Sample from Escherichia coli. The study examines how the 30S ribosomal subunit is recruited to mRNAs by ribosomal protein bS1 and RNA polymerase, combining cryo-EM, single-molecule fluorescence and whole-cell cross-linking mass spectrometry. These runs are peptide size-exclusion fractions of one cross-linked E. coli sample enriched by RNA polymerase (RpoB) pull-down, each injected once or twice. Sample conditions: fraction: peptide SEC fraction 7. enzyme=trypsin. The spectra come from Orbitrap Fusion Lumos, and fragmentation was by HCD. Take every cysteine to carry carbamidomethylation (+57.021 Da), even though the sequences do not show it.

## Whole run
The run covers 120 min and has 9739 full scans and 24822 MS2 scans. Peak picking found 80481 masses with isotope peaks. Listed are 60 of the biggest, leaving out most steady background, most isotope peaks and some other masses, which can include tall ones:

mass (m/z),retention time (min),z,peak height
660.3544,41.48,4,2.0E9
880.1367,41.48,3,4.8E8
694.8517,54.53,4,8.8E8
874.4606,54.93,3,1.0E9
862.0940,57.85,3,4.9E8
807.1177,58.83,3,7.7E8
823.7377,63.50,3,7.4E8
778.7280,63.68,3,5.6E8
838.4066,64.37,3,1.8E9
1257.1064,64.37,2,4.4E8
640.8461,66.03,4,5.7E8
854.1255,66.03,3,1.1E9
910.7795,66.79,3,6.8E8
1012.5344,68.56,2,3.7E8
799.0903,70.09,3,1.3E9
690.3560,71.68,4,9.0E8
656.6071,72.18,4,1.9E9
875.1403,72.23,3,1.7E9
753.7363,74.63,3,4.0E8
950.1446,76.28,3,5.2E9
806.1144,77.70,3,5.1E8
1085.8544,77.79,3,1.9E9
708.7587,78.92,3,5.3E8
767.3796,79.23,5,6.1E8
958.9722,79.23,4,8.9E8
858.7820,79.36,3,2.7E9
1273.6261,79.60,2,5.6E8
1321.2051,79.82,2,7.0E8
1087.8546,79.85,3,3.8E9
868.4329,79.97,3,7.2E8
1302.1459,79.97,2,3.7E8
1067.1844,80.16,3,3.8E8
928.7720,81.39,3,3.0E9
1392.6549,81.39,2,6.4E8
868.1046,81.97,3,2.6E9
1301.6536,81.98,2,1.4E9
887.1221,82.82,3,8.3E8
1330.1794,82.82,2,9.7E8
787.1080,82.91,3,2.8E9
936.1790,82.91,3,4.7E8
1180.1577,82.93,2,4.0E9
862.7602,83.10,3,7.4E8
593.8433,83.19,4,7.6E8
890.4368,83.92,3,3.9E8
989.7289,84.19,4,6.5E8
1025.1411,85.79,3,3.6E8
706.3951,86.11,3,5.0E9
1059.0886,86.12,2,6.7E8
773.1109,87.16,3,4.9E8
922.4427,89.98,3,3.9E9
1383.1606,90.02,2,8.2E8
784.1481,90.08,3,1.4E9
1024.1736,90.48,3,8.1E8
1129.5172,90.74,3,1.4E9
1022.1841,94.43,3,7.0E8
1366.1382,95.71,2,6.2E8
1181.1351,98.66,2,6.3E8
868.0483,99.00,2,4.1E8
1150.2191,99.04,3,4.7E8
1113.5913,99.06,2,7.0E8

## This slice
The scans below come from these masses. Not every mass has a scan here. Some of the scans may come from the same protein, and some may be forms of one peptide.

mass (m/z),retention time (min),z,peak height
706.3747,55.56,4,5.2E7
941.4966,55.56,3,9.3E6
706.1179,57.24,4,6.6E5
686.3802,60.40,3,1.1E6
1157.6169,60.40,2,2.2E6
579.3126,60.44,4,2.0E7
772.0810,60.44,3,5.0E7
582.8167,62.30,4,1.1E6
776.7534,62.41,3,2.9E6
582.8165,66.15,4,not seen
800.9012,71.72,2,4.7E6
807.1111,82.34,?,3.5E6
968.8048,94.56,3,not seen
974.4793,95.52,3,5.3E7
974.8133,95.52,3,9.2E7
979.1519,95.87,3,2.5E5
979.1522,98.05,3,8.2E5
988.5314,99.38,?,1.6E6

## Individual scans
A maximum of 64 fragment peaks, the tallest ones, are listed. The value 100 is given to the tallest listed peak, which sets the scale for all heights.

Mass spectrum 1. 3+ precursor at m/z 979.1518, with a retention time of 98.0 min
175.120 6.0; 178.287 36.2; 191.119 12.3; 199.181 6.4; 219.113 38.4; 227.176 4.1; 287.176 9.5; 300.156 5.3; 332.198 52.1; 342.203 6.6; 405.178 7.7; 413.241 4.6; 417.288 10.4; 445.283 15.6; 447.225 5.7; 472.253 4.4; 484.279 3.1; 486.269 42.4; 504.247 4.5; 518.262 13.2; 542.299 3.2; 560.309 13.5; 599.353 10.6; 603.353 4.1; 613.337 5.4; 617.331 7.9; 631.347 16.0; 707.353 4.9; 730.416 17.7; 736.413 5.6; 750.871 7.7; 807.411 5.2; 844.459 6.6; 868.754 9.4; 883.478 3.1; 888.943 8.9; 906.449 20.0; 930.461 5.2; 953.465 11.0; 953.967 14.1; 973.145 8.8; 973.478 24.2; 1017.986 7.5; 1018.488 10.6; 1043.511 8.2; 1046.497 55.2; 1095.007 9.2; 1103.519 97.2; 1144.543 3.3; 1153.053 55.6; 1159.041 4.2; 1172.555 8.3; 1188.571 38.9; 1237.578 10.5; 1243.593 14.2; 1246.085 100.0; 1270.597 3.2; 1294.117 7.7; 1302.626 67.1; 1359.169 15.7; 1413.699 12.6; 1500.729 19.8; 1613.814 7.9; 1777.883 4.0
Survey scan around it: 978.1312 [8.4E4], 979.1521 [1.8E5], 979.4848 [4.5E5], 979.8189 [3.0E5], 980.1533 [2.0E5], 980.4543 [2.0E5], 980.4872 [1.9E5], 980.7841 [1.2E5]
Identified fragments: 175.120: y1+, 486.269: y4+, 599.353: y5+, 736.413: y6+, 883.478: y7+, 1043.511: y8+, 1172.555: y9+, 1243.593: y10+, 1413.699: y12+, 707.353: y12++, 1500.729: y13+, 750.871: y13++, 1613.814: y14+, 807.411: y14++, 888.943: y15++, 953.465: y16++, 1017.986: y17++, 1046.497: y18++, 1103.519: y19++, 1153.053: y20++, 1188.571: y21++, 1246.085: y22++, 1302.626: y23++, 868.754: y23+++, 1359.169: y24++, 906.449: y24+++, 219.113: b2+, 332.198: b3+, 445.283: b4+, 560.309: b5+, 631.347: b6+, 730.416: b7+, 844.459: b8+, 1095.007: y19-NH3++, 1144.543: y20-NH3++, 1237.578: y22-NH3++, 1294.117: y23-NH3++, 542.299: b5-H2O+, 613.337: b6-H2O+, 191.119: a2+, 417.288: a4+, 603.353: a6+, 973.145: parent-H2O+++, 973.478: parent-NH3+++, 199.181: int(II-CO), 227.176: int(II), 300.156: int(IDA), 342.203: int(IID), 413.241: int(AIID), 953.967: y16++ M+1, 1018.488: y17++ M+1
Sequence: FAIIDAVNGEEYLSGLAECFHLPE[Methyl]AR (85%); alternatively other (15%)
From: Acetate kinase (ackA, P0A6A5)

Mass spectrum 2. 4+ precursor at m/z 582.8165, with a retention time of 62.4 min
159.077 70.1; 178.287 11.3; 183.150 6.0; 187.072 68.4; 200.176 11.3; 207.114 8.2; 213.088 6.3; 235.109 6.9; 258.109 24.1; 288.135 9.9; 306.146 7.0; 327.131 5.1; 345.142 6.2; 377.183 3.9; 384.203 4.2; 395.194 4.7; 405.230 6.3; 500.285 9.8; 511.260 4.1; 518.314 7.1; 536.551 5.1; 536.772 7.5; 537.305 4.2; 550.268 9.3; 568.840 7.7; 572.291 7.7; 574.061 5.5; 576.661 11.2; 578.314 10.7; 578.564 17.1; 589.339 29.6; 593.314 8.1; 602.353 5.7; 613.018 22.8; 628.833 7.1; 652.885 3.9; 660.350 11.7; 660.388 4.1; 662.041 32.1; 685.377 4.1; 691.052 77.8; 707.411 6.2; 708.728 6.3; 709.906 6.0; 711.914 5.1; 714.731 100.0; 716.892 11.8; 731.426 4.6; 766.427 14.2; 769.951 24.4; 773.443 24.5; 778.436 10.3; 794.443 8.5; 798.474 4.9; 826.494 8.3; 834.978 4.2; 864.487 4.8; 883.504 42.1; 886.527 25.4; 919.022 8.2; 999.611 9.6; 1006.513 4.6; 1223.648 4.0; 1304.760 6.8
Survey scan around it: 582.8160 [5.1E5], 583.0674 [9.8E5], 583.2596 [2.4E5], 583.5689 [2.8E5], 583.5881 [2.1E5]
Identified fragments: 773.443: y7+, 886.527: y8+, 999.611: y9+, 568.840: y10++, 1304.760: y12+, 652.885: y12++, 709.906: y13++, 778.436: y14++, 834.978: y15++, 883.504: y16++, 589.339: y16+++, 919.022: y17++, 613.018: y17+++, 662.041: y18+++, 691.052: y19+++, 714.731: y20+++, 187.072: b2+, 258.109: b3+, 345.142: b4+, 327.131: b4-H2O+, 159.077: a2+, 578.314: parent-H2O++++, 578.564: parent-NH3++++, 207.114: int(SF-CO), 235.109: int(SF), 288.135: int(ASF-H2O), 306.146: int(ASF), 377.183: int(AASF)
Sequence: DAASFAPLHNPAHLIGIE[Methyl]EALK (40%); alternatively DAASFAPLHNPAHLIGIEE[Methyl]ALK (40%); alternatively other (20%)
From: Acetate kinase (ackA, P0A6A5)

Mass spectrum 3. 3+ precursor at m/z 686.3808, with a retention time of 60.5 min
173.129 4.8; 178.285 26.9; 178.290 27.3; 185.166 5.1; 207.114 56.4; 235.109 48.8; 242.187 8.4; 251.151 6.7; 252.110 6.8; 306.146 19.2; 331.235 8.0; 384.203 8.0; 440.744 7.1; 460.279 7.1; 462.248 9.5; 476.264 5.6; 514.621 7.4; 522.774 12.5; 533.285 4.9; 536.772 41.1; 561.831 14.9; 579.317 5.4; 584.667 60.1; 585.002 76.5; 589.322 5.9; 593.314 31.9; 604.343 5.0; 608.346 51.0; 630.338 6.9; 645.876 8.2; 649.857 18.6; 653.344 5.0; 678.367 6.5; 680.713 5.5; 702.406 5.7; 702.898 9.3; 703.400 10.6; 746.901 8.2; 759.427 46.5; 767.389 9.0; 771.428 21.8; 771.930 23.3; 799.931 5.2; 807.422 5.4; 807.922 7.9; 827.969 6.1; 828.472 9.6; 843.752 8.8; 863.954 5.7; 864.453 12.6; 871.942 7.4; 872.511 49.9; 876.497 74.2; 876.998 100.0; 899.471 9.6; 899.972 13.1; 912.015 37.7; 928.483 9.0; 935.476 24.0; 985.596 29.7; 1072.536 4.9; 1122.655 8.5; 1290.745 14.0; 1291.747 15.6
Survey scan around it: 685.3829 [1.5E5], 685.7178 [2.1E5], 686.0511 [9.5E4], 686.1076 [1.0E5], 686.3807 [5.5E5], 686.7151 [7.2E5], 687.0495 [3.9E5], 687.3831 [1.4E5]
Identified fragments: 331.235: y3+, 460.279: y4+, 589.322: y5+, 702.406: y6+, 759.427: y7+, 872.511: y8+, 985.596: y9+, 1122.655: y10+, 561.831: y10++, 1290.745: y12+, 645.876: y12++, 702.898: y13++, 771.428: y14++, 827.969: y15++, 876.497: y16++, 584.667: y16+++, 912.015: y17++, 608.346: y17+++, 235.109: b2+, 306.146: b3+, 653.344: b6+, 767.389: b7+, 935.476: b9+, 1072.536: b10+, 536.772: b10++, 593.314: b11++, 649.857: b12++, 678.367: b13++, 863.954: b16++, 899.471: b17++, 242.187: y2-H2O+, 207.114: a2+, 251.151: int(LH), 252.110: int(HN), 462.248: int(PLHN), 630.338: int(PLHNPA), 585.002: y16+++ M+1, 703.400: y13++ M+1, 771.930: y14++ M+1, 828.472: y15++ M+1, 876.998: y16++ M+1, 899.972: b17++ M+1, 1291.747: y12+ M+1
Sequence: SFAPLHNPAHLIGIEEALK (99%)
From: Acetate kinase (ackA, P0A6A5)

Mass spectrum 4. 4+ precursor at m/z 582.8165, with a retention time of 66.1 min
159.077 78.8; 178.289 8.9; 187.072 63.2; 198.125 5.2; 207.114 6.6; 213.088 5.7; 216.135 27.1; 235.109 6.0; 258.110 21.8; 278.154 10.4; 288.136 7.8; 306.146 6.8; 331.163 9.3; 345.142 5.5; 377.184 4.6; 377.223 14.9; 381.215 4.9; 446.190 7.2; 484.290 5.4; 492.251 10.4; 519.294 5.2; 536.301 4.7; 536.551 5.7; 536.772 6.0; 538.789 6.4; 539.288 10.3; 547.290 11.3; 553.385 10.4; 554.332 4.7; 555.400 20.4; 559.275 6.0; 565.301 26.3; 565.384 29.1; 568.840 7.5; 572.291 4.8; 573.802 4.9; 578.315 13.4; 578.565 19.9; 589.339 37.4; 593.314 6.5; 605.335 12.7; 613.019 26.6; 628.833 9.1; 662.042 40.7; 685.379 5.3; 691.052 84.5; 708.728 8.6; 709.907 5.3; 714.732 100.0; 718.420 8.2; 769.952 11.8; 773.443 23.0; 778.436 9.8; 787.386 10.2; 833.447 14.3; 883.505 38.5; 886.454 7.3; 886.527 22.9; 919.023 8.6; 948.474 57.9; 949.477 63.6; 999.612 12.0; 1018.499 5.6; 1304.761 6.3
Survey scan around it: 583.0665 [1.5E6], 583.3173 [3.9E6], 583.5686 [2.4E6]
Identified fragments: 773.443: y7+, 886.527: y8+, 999.612: y9+, 568.840: y10++, 1304.761: y12+, 709.907: y13++, 778.436: y14++, 519.294: y14+++, 883.505: y16++, 589.339: y16+++, 919.023: y17++, 613.019: y17+++, 662.042: y18+++, 691.052: y19+++, 714.732: y20+++, 536.301: y20++++, 187.072: b2+, 258.110: b3+, 345.142: b4+, 159.077: a2+, 578.315: parent-H2O++++, 578.565: parent-NH3++++, 207.114: int(SF-CO), 235.109: int(SF), 288.136: int(ASF-H2O), 306.146: int(ASF), 377.184: int(AASF), 536.551: y20++++ M+1
Sequence: DAASFAPLHNPAHLIGIEE[Methyl]ALK (40%); alternatively DAASFAPLHNPAHLIGIE[Methyl]EALK (40%); alternatively other (20%)
From: Acetate kinase (ackA, P0A6A5)

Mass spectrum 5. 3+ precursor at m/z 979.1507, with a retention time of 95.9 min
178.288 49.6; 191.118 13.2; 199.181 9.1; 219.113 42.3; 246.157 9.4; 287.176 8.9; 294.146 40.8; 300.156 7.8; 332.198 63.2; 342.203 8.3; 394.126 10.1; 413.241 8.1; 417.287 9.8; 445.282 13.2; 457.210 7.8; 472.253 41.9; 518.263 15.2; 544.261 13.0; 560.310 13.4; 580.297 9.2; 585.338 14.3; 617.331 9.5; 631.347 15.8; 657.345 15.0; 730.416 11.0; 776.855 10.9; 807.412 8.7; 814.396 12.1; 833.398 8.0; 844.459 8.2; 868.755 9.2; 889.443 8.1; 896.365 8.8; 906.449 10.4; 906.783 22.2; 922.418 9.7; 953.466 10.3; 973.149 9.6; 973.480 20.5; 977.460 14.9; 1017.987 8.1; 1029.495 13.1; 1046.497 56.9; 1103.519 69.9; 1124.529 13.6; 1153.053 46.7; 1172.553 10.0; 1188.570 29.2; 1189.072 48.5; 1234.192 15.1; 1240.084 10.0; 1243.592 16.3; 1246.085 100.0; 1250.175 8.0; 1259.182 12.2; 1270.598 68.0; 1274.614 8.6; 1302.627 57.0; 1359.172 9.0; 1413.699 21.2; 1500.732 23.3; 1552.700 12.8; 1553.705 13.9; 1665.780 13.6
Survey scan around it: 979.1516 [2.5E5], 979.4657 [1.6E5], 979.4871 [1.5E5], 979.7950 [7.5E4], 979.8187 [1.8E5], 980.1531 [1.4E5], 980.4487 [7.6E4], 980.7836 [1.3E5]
Same precursor as scan 1, but 2 min earlier. A modification may sit on another residue here, which would move the fragments between the two sites. Shared peaks include that scan's y19++, y20++, y21++, y22++, y23++, y23+++, y24++ and y24+++.
Identified fragments: 246.157: y2+, 472.253: y4+, 585.338: y5+, 1029.495: y8+, 1172.553: y9+, 1243.592: y10+, 1413.699: y12+, 1500.732: y13+, 807.412: y14++, 953.466: y16++, 1017.987: y17++, 1046.497: y18++, 1103.519: y19++, 1153.053: y20++, 1188.570: y21++, 1246.085: y22++, 1302.627: y23++, 868.755: y23+++, 1359.172: y24++, 906.449: y24+++, 219.113: b2+, 332.198: b3+, 445.282: b4+, 560.310: b5+, 631.347: b6+, 730.416: b7+, 844.459: b8+, 191.118: a2+, 417.287: a4+, 973.149: parent-H2O+++, 973.480: parent-NH3+++, 300.156: int(IDA), 342.203: int(IID), 413.241: int(AIID), 906.783: y24+++ M+1, 1189.072: y21++ M+1
Sequence: FAIIDAVNGEEYLSGLAE[Methyl]CFHLPEAR (90%)
From: Acetate kinase (ackA, P0A6A5)

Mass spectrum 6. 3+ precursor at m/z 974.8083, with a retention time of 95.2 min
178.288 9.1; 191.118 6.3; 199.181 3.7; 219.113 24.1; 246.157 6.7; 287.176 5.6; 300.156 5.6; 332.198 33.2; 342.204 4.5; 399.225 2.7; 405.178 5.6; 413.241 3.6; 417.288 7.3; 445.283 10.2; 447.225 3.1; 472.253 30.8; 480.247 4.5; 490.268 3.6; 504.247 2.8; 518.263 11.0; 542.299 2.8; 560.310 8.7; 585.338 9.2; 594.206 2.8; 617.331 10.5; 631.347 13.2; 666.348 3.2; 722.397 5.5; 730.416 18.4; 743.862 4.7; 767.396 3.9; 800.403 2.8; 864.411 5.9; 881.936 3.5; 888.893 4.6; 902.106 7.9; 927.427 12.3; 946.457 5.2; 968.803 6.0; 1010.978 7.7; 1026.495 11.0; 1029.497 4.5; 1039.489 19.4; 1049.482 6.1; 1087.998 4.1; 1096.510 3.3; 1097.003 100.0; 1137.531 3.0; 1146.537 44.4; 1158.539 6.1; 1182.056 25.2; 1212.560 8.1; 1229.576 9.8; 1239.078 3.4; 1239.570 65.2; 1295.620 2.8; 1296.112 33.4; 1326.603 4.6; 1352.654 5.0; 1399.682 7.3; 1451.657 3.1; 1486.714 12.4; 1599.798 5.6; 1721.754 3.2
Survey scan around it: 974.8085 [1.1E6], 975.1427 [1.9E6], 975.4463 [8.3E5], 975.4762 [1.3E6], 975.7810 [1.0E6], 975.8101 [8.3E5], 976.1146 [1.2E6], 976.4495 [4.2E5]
Against scan 5, this peptide measures about 13.03 Da lighter. Recurring here: that scan's b4+, b5+, b6+, b7+, y2+, y4+, y5+ and y8+. Moved by the same mass, divided by the ion's charge: that scan's y19++ to 1097.003, y20++ to 1146.537, y21++ to 1182.056, y22++ to 1239.570, y23++ to 1296.112.
Identified fragments: 246.157: y2+, 472.253: y4+, 585.338: y5+, 722.397: y6+, 1029.497: y8+, 1158.539: y9+, 1229.576: y10+, 1399.682: y12+, 1486.714: y13+, 743.862: y13++, 1599.798: y14+, 800.403: y14++, 881.936: y15++, 946.457: y16++, 1010.978: y17++, 1039.489: y18++, 1097.003: y19++, 1146.537: y20++, 1182.056: y21++, 1239.570: y22++, 1296.112: y23++, 864.411: y23+++, 1352.654: y24++, 902.106: y24+++, 219.113: b2+, 332.198: b3+, 445.283: b4+, 560.310: b5+, 631.347: b6+, 730.416: b7+, 1212.560: y10-NH3+, 1087.998: y19-H2O++, 1137.531: y20-H2O++, 542.299: b5-H2O+, 191.118: a2+, 417.288: a4+, 968.803: parent-H2O+++, 300.156: int(IDA), 342.204: int(IID), 399.225: int(IDAV), 413.241: int(AIID)
Sequence: FAIIDAVN[Deamidated]GEEYLSGLAECFHLPEAR (99%)
From: Acetate kinase (ackA, P0A6A5)

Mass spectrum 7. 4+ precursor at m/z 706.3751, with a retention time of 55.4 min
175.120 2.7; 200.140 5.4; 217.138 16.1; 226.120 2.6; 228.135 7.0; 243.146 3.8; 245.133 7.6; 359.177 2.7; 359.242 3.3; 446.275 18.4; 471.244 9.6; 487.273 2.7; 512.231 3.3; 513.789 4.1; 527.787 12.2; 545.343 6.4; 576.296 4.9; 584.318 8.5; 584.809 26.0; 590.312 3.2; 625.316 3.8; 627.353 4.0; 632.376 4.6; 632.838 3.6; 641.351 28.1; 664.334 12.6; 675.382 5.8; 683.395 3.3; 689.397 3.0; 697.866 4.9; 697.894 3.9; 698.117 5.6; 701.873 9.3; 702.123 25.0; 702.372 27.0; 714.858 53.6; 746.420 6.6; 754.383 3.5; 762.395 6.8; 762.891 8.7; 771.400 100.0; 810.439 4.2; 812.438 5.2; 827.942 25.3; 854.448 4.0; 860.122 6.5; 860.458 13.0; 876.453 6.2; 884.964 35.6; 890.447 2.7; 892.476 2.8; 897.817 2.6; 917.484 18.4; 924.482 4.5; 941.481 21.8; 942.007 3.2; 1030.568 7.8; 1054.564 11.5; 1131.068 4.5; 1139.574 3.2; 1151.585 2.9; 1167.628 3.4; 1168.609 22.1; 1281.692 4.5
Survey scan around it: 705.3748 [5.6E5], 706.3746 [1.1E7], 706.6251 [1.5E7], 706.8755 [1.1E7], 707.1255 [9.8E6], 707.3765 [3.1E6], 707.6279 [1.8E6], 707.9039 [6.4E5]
Identified fragments: 175.120: y1+, 359.242: y3+, 446.275: y4+, 545.343: y5+, 632.376: y6+, 689.397: y7+, 746.420: y8+, 860.458: y9+, 917.484: y10+, 1030.568: y11+, 1167.628: y12+, 664.334: y13++, 714.858: y14++, 771.400: y15++, 827.942: y16++, 884.964: y17++, 590.312: y17+++, 860.122: y24+++, 897.817: y25+++, 245.133: b2+, 359.177: b3+, 487.273: b4+, 683.395: b6+, 812.438: b7+, 941.481: b8+, 471.244: b8++, 1054.564: b9+, 527.787: b9++, 1168.609: b10+, 584.809: b10++, 1281.692: b11+, 641.351: b11++, 697.894: b12++, 1139.574: b21++, 762.395: y15-H2O++, 762.891: y15-NH3++, 876.453: y17-NH3++, 1151.585: b10-NH3+, 576.296: b10-NH3++, 632.838: b11-NH3++, 1131.068: b21-NH3++, 217.138: a2+, 701.873: parent-H2O++++, 702.123: parent-NH3++++, 200.140: int(LN-CO), 228.135: int(LN), 243.146: int(NK), 512.231: int(ITCH), 702.372: parent-NH3++++ M+1
Sequence: MLNKPVEELNIITCHLGNGGSVSAIR (99%)
From: Acetate kinase (ackA, P0A6A5)

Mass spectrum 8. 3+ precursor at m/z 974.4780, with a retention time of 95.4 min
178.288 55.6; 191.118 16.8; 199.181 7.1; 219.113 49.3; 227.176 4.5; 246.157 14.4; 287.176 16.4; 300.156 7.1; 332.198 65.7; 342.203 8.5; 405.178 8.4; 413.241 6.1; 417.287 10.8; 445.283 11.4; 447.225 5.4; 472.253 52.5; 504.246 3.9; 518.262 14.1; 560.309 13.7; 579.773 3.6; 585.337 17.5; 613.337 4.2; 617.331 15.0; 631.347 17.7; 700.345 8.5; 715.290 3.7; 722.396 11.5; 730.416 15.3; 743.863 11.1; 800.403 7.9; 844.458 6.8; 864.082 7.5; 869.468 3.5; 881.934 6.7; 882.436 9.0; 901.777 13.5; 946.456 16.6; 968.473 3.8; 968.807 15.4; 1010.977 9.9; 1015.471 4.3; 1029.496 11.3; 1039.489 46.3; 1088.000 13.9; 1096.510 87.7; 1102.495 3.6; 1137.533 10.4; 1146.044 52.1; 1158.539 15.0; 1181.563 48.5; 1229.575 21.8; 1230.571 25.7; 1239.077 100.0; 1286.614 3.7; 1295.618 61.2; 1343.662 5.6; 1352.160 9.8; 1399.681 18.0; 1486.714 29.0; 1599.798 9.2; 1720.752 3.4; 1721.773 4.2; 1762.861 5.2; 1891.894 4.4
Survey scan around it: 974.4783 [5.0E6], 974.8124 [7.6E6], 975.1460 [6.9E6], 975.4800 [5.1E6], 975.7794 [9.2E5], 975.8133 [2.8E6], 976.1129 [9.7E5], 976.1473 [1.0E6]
Compared with scan 6, the neutral mass is about 0.99 Da lighter. Recurring here: that scan's y13+, y13++, y14+, y14++, y15++, y16++, y17++ and y18++. Moved by the same mass, divided by the ion's charge: that scan's y19++ to 1096.510, y20++ to 1146.044, y21++ to 1181.563, y22++ to 1239.077, y23++ to 1295.618.
Identified fragments: 246.157: y2+, 472.253: y4+, 585.337: y5+, 722.396: y6+, 869.468: y7+, 1029.496: y8+, 1158.539: y9+, 579.773: y9++, 1229.575: y10+, 1399.681: y12+, 700.345: y12++, 1486.714: y13+, 743.863: y13++, 1599.798: y14+, 800.403: y14++, 1762.861: y15+, 881.934: y15++, 1891.894: y16+, 946.456: y16++, 1010.977: y17++, 1039.489: y18++, 1096.510: y19++, 1146.044: y20++, 1181.563: y21++, 1239.077: y22++, 1295.618: y23++, 864.082: y23+++, 1352.160: y24++, 901.777: y24+++, 219.113: b2+, 332.198: b3+, 445.283: b4+, 560.309: b5+, 631.347: b6+, 730.416: b7+, 844.458: b8+, 1088.000: y19-NH3++, 1137.533: y20-NH3++, 1230.571: y22-NH3++, 1286.614: y23-H2O++, 613.337: b6-H2O+, 191.118: a2+, 417.287: a4+, 968.473: parent-H2O+++, 968.807: parent-NH3+++, 199.181: int(II-CO), 227.176: int(II), 300.156: int(IDA), 342.203: int(IID), 413.241: int(AIID), 882.436: y15++ M+1
Sequence: FAIIDAVNGEEYLSGLAECFHLPEAR (99%)
From: Acetate kinase (ackA, P0A6A5)

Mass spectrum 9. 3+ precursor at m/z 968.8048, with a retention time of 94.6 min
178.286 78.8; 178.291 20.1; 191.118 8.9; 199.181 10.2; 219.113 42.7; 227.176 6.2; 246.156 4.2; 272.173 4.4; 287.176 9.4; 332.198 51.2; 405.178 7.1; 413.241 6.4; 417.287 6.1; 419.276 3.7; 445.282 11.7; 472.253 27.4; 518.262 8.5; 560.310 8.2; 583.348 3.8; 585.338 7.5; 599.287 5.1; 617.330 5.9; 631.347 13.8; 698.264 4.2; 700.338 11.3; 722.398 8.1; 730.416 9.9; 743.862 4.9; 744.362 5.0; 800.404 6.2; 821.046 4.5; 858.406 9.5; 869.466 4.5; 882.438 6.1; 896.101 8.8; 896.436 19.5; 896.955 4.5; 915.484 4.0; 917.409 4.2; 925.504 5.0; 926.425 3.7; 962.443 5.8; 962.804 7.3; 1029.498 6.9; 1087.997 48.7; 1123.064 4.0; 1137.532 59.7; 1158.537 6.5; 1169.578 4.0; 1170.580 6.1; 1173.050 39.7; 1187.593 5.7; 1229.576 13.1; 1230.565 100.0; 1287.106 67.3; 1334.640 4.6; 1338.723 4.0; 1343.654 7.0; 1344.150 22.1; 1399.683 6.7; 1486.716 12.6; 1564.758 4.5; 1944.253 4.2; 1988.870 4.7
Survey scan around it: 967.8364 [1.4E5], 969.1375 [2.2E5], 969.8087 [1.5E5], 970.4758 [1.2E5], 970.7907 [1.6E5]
Compared with scan 8, this peptide measures about 17.02 Da lighter. Recurring here: scan 8's y8+, y9+, y10+, y12+, y12++, y13+, y13++ and y14++. Moved by the same mass, divided by the ion's charge: that scan's y19++ to 1087.997, y20++ to 1137.532, y21++ to 1173.050, y22++ to 1230.565, y23++ to 1287.106.
Identified fragments: 246.156: y2+, 472.253: y4+, 585.338: y5+, 722.398: y6+, 869.466: y7+, 1029.498: y8+, 1158.537: y9+, 1229.576: y10+, 1399.683: y12+, 700.338: y12++, 1486.716: y13+, 743.862: y13++, 800.404: y14++, 1087.997: y19++, 1137.532: y20++, 1173.050: y21++, 1230.565: y22++, 1287.106: y23++, 858.406: y23+++, 1343.654: y24++, 896.101: y24+++, 219.113: b2+, 332.198: b3+, 445.282: b4+, 560.310: b5+, 631.347: b6+, 730.416: b7+, 1334.640: y24-H2O++, 191.118: a2+, 417.287: a4+, 962.804: parent-H2O+++, 199.181: int(II-CO), 227.176: int(II), 413.241: int(AIID), 744.362: y13++ M+1, 896.436: y24+++ M+1
Sequence: FAIIDAVN[Ammonia-loss]GEEYLSGLAECFHLPEAR (70%); alternatively other (30%)
From: Acetate kinase (ackA, P0A6A5), if the peptide is right

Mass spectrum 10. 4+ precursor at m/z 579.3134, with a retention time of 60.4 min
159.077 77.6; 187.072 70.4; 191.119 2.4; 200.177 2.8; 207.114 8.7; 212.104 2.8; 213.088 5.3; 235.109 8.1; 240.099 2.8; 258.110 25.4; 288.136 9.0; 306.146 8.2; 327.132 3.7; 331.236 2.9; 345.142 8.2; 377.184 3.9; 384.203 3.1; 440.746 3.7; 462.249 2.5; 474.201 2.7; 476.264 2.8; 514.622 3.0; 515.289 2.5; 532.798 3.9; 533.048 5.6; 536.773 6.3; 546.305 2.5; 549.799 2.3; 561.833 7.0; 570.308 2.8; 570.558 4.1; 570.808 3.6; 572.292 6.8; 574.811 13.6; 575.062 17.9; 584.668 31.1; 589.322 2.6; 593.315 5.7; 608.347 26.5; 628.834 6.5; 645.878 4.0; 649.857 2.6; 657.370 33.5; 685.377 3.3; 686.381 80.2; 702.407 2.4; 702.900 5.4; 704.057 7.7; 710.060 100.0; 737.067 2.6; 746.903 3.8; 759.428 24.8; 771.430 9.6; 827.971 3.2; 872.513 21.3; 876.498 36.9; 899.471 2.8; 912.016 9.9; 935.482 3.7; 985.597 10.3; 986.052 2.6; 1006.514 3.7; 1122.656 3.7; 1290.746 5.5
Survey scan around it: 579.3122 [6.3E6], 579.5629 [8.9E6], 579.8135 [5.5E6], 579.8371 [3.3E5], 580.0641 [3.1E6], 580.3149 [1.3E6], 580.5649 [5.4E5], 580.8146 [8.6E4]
Relative to scan 3, this peptide measures about 257.10 Da heavier. Recurring here: that scan's y12++, y13++, y14++, y15++, y16++, y16+++, y17++ and y17+++.
Identified fragments: 331.236: y3+, 589.322: y5+, 702.407: y6+, 759.428: y7+, 872.513: y8+, 985.597: y9+, 1122.656: y10+, 561.833: y10++, 1290.746: y12+, 645.878: y12++, 702.900: y13++, 771.430: y14++, 514.622: y14+++, 827.971: y15++, 876.498: y16++, 584.668: y16+++, 912.016: y17++, 608.347: y17+++, 657.370: y18+++, 686.381: y19+++, 710.060: y20+++, 532.798: y20++++, 187.072: b2+, 258.110: b3+, 345.142: b4+, 572.292: y5-NH3+, 685.377: y6-NH3+, 240.099: b3-H2O+, 327.132: b4-H2O+, 474.201: b5-H2O+, 159.077: a2+, 574.811: parent-H2O++++, 575.062: parent-NH3++++, 207.114: int(SF-CO), 212.104: int(NP), 235.109: int(SF), 288.136: int(ASF-H2O), 306.146: int(ASF), 377.184: int(AASF), 462.249: int(PLHN), 533.048: y20++++ M+1
Sequence: DAASFAPLHNPAHLIGIEEALK (99%)
From: Acetate kinase (ackA, P0A6A5)

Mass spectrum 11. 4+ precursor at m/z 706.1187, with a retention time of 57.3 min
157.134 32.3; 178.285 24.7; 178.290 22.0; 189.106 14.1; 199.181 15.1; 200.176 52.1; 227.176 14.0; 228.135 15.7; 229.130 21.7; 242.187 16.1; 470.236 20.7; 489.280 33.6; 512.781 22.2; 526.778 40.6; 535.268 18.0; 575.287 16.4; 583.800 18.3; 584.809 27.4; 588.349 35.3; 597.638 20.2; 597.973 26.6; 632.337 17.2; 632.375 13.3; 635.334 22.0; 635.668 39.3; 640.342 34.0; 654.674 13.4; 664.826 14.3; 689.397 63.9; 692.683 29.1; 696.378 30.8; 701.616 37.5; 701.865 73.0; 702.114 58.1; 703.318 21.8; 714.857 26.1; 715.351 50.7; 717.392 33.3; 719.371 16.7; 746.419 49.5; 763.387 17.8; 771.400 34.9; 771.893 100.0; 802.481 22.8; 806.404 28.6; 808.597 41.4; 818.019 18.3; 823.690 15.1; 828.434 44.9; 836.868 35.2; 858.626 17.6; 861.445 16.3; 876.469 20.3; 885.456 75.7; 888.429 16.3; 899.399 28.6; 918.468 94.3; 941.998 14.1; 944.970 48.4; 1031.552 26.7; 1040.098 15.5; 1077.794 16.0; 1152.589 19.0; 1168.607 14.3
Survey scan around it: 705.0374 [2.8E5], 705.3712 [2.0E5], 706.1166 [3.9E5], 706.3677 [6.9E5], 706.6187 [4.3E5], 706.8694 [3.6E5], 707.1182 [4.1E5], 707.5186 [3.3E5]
Identified fragments: 632.375: y6+, 689.397: y7+, 746.419: y8+, 714.857: y14++, 771.400: y15++, 828.434: b7+, 597.973: b15+++, 635.668: b16+++, 654.674: b17+++, 692.683: b18+++, 470.236: b8-H2O++, 526.778: b9-H2O++, 575.287: b10-H2O++, 701.616: parent-H2O++++, 701.865: parent-NH3++++, 702.114: parent-NH3++++ M+1
Sequence: M[Oxidation]LNKPVEELN[Ammonia-loss]IITCHLGNGGSVSAIR (35%); alternatively other (65%)
From: Acetate kinase (ackA, P0A6A5), if the peptide is right

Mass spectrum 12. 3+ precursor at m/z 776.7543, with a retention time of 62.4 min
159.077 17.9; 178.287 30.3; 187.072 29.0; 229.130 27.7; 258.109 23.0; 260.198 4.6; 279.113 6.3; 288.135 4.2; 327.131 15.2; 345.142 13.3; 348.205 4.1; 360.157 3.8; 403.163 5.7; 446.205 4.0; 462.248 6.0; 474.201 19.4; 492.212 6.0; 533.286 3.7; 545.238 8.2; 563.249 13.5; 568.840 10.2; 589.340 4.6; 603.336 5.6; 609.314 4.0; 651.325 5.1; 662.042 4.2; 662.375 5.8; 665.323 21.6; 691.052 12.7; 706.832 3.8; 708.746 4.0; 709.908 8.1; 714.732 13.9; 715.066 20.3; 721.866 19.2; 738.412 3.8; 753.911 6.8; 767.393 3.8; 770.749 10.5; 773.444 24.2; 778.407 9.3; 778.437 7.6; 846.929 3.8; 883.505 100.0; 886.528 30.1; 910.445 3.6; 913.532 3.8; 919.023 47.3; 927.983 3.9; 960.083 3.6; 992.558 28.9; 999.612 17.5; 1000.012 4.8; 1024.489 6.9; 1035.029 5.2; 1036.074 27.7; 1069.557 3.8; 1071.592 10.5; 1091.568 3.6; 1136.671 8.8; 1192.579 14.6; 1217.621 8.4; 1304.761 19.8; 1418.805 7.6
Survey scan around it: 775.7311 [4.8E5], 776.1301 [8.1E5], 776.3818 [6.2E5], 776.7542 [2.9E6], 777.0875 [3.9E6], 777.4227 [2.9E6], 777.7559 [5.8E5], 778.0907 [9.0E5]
Relative to scan 10, this peptide measures about 14.02 Da heavier. Recurring here: scan 10's b2+, b3+ and b4+. Shifted by that mass: scan 10's y5+ to 603.336, y7+ to 773.444, y8+ to 886.528, y9+ to 999.612, y10+ to 1136.671.
Identified fragments: 260.198: y2+, 603.336: y5+, 773.444: y7+, 886.528: y8+, 999.612: y9+, 1136.671: y10+, 568.840: y10++, 1304.761: y12+, 1418.805: y13+, 709.908: y13++, 778.437: y14++, 883.505: y16++, 919.023: y17++, 992.558: y18++, 1036.074: y19++, 691.052: y19+++, 1071.592: y20++, 714.732: y20+++, 738.412: y21+++, 187.072: b2+, 258.109: b3+, 345.142: b4+, 492.212: b5+, 563.249: b6+, 910.445: b9+, 1024.489: b10+, 1192.579: b12+, 665.323: b13++, 721.866: b14++, 778.407: b15++, 927.983: b18++, 1035.029: b20++, 1091.568: b21++, 327.131: b4-H2O+, 474.201: b5-H2O+, 545.238: b6-H2O+, 159.077: a2+, 770.749: parent-H2O+++, 348.205: int(PLH), 462.248: int(PLHN), 715.066: y20+++ M+1
Sequence: DAASFAPLHNPAHLIGIEE[Methyl]ALK (70%); alternatively DAASFAPLHNPAHLIGIE[Methyl]EALK (15%)
From: Acetate kinase (ackA, P0A6A5)

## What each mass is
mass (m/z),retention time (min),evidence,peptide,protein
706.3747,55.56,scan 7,MLNKPVEELNIITCHLGNGGSVSAIR,ackA
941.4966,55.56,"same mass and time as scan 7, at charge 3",MLNKPVEELNIITCHLGNGGSVSAIR,ackA
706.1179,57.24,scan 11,M[Oxidation]LNKPVEELN[Ammonia-loss]IITCHLGNGGSVSAIR (only a guess),"ackA, if the peptide is right"
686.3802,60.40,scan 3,SFAPLHNPAHLIGIEEALK,ackA
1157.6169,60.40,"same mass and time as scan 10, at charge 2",DAASFAPLHNPAHLIGIEEALK,ackA
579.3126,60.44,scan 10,DAASFAPLHNPAHLIGIEEALK,ackA
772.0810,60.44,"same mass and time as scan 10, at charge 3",DAASFAPLHNPAHLIGIEEALK,ackA
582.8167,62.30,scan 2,DAASFAPLHNPAHLIGIE[Methyl]EALK (site uncertain),ackA
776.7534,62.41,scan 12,DAASFAPLHNPAHLIGIEE[Methyl]ALK (site uncertain),ackA
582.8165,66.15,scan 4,DAASFAPLHNPAHLIGIEE[Methyl]ALK (site uncertain),ackA
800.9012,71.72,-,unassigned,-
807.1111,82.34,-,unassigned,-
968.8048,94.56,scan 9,FAIIDAVN[Ammonia-loss]GEEYLSGLAECFHLPEAR (uncertain),"ackA, if the peptide is right"
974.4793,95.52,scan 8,FAIIDAVNGEEYLSGLAECFHLPEAR,ackA
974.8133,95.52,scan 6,FAIIDAVN[Deamidated]GEEYLSGLAECFHLPEAR,ackA
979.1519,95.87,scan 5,FAIIDAVNGEEYLSGLAE[Methyl]CFHLPEAR,ackA
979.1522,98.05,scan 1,FAIIDAVNGEEYLSGLAECFHLPE[Methyl]AR,ackA
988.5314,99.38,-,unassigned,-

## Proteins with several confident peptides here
- Scans 1, 2, 3, 4, 5, 6, 7, 8, 10 and 12: 4 peptides of Acetate kinase (ackA, P0A6A5). These scans cover residues 18-43, 115-136 and 196-221 of its 400 residues. Scans 9 and 11 may belong here too.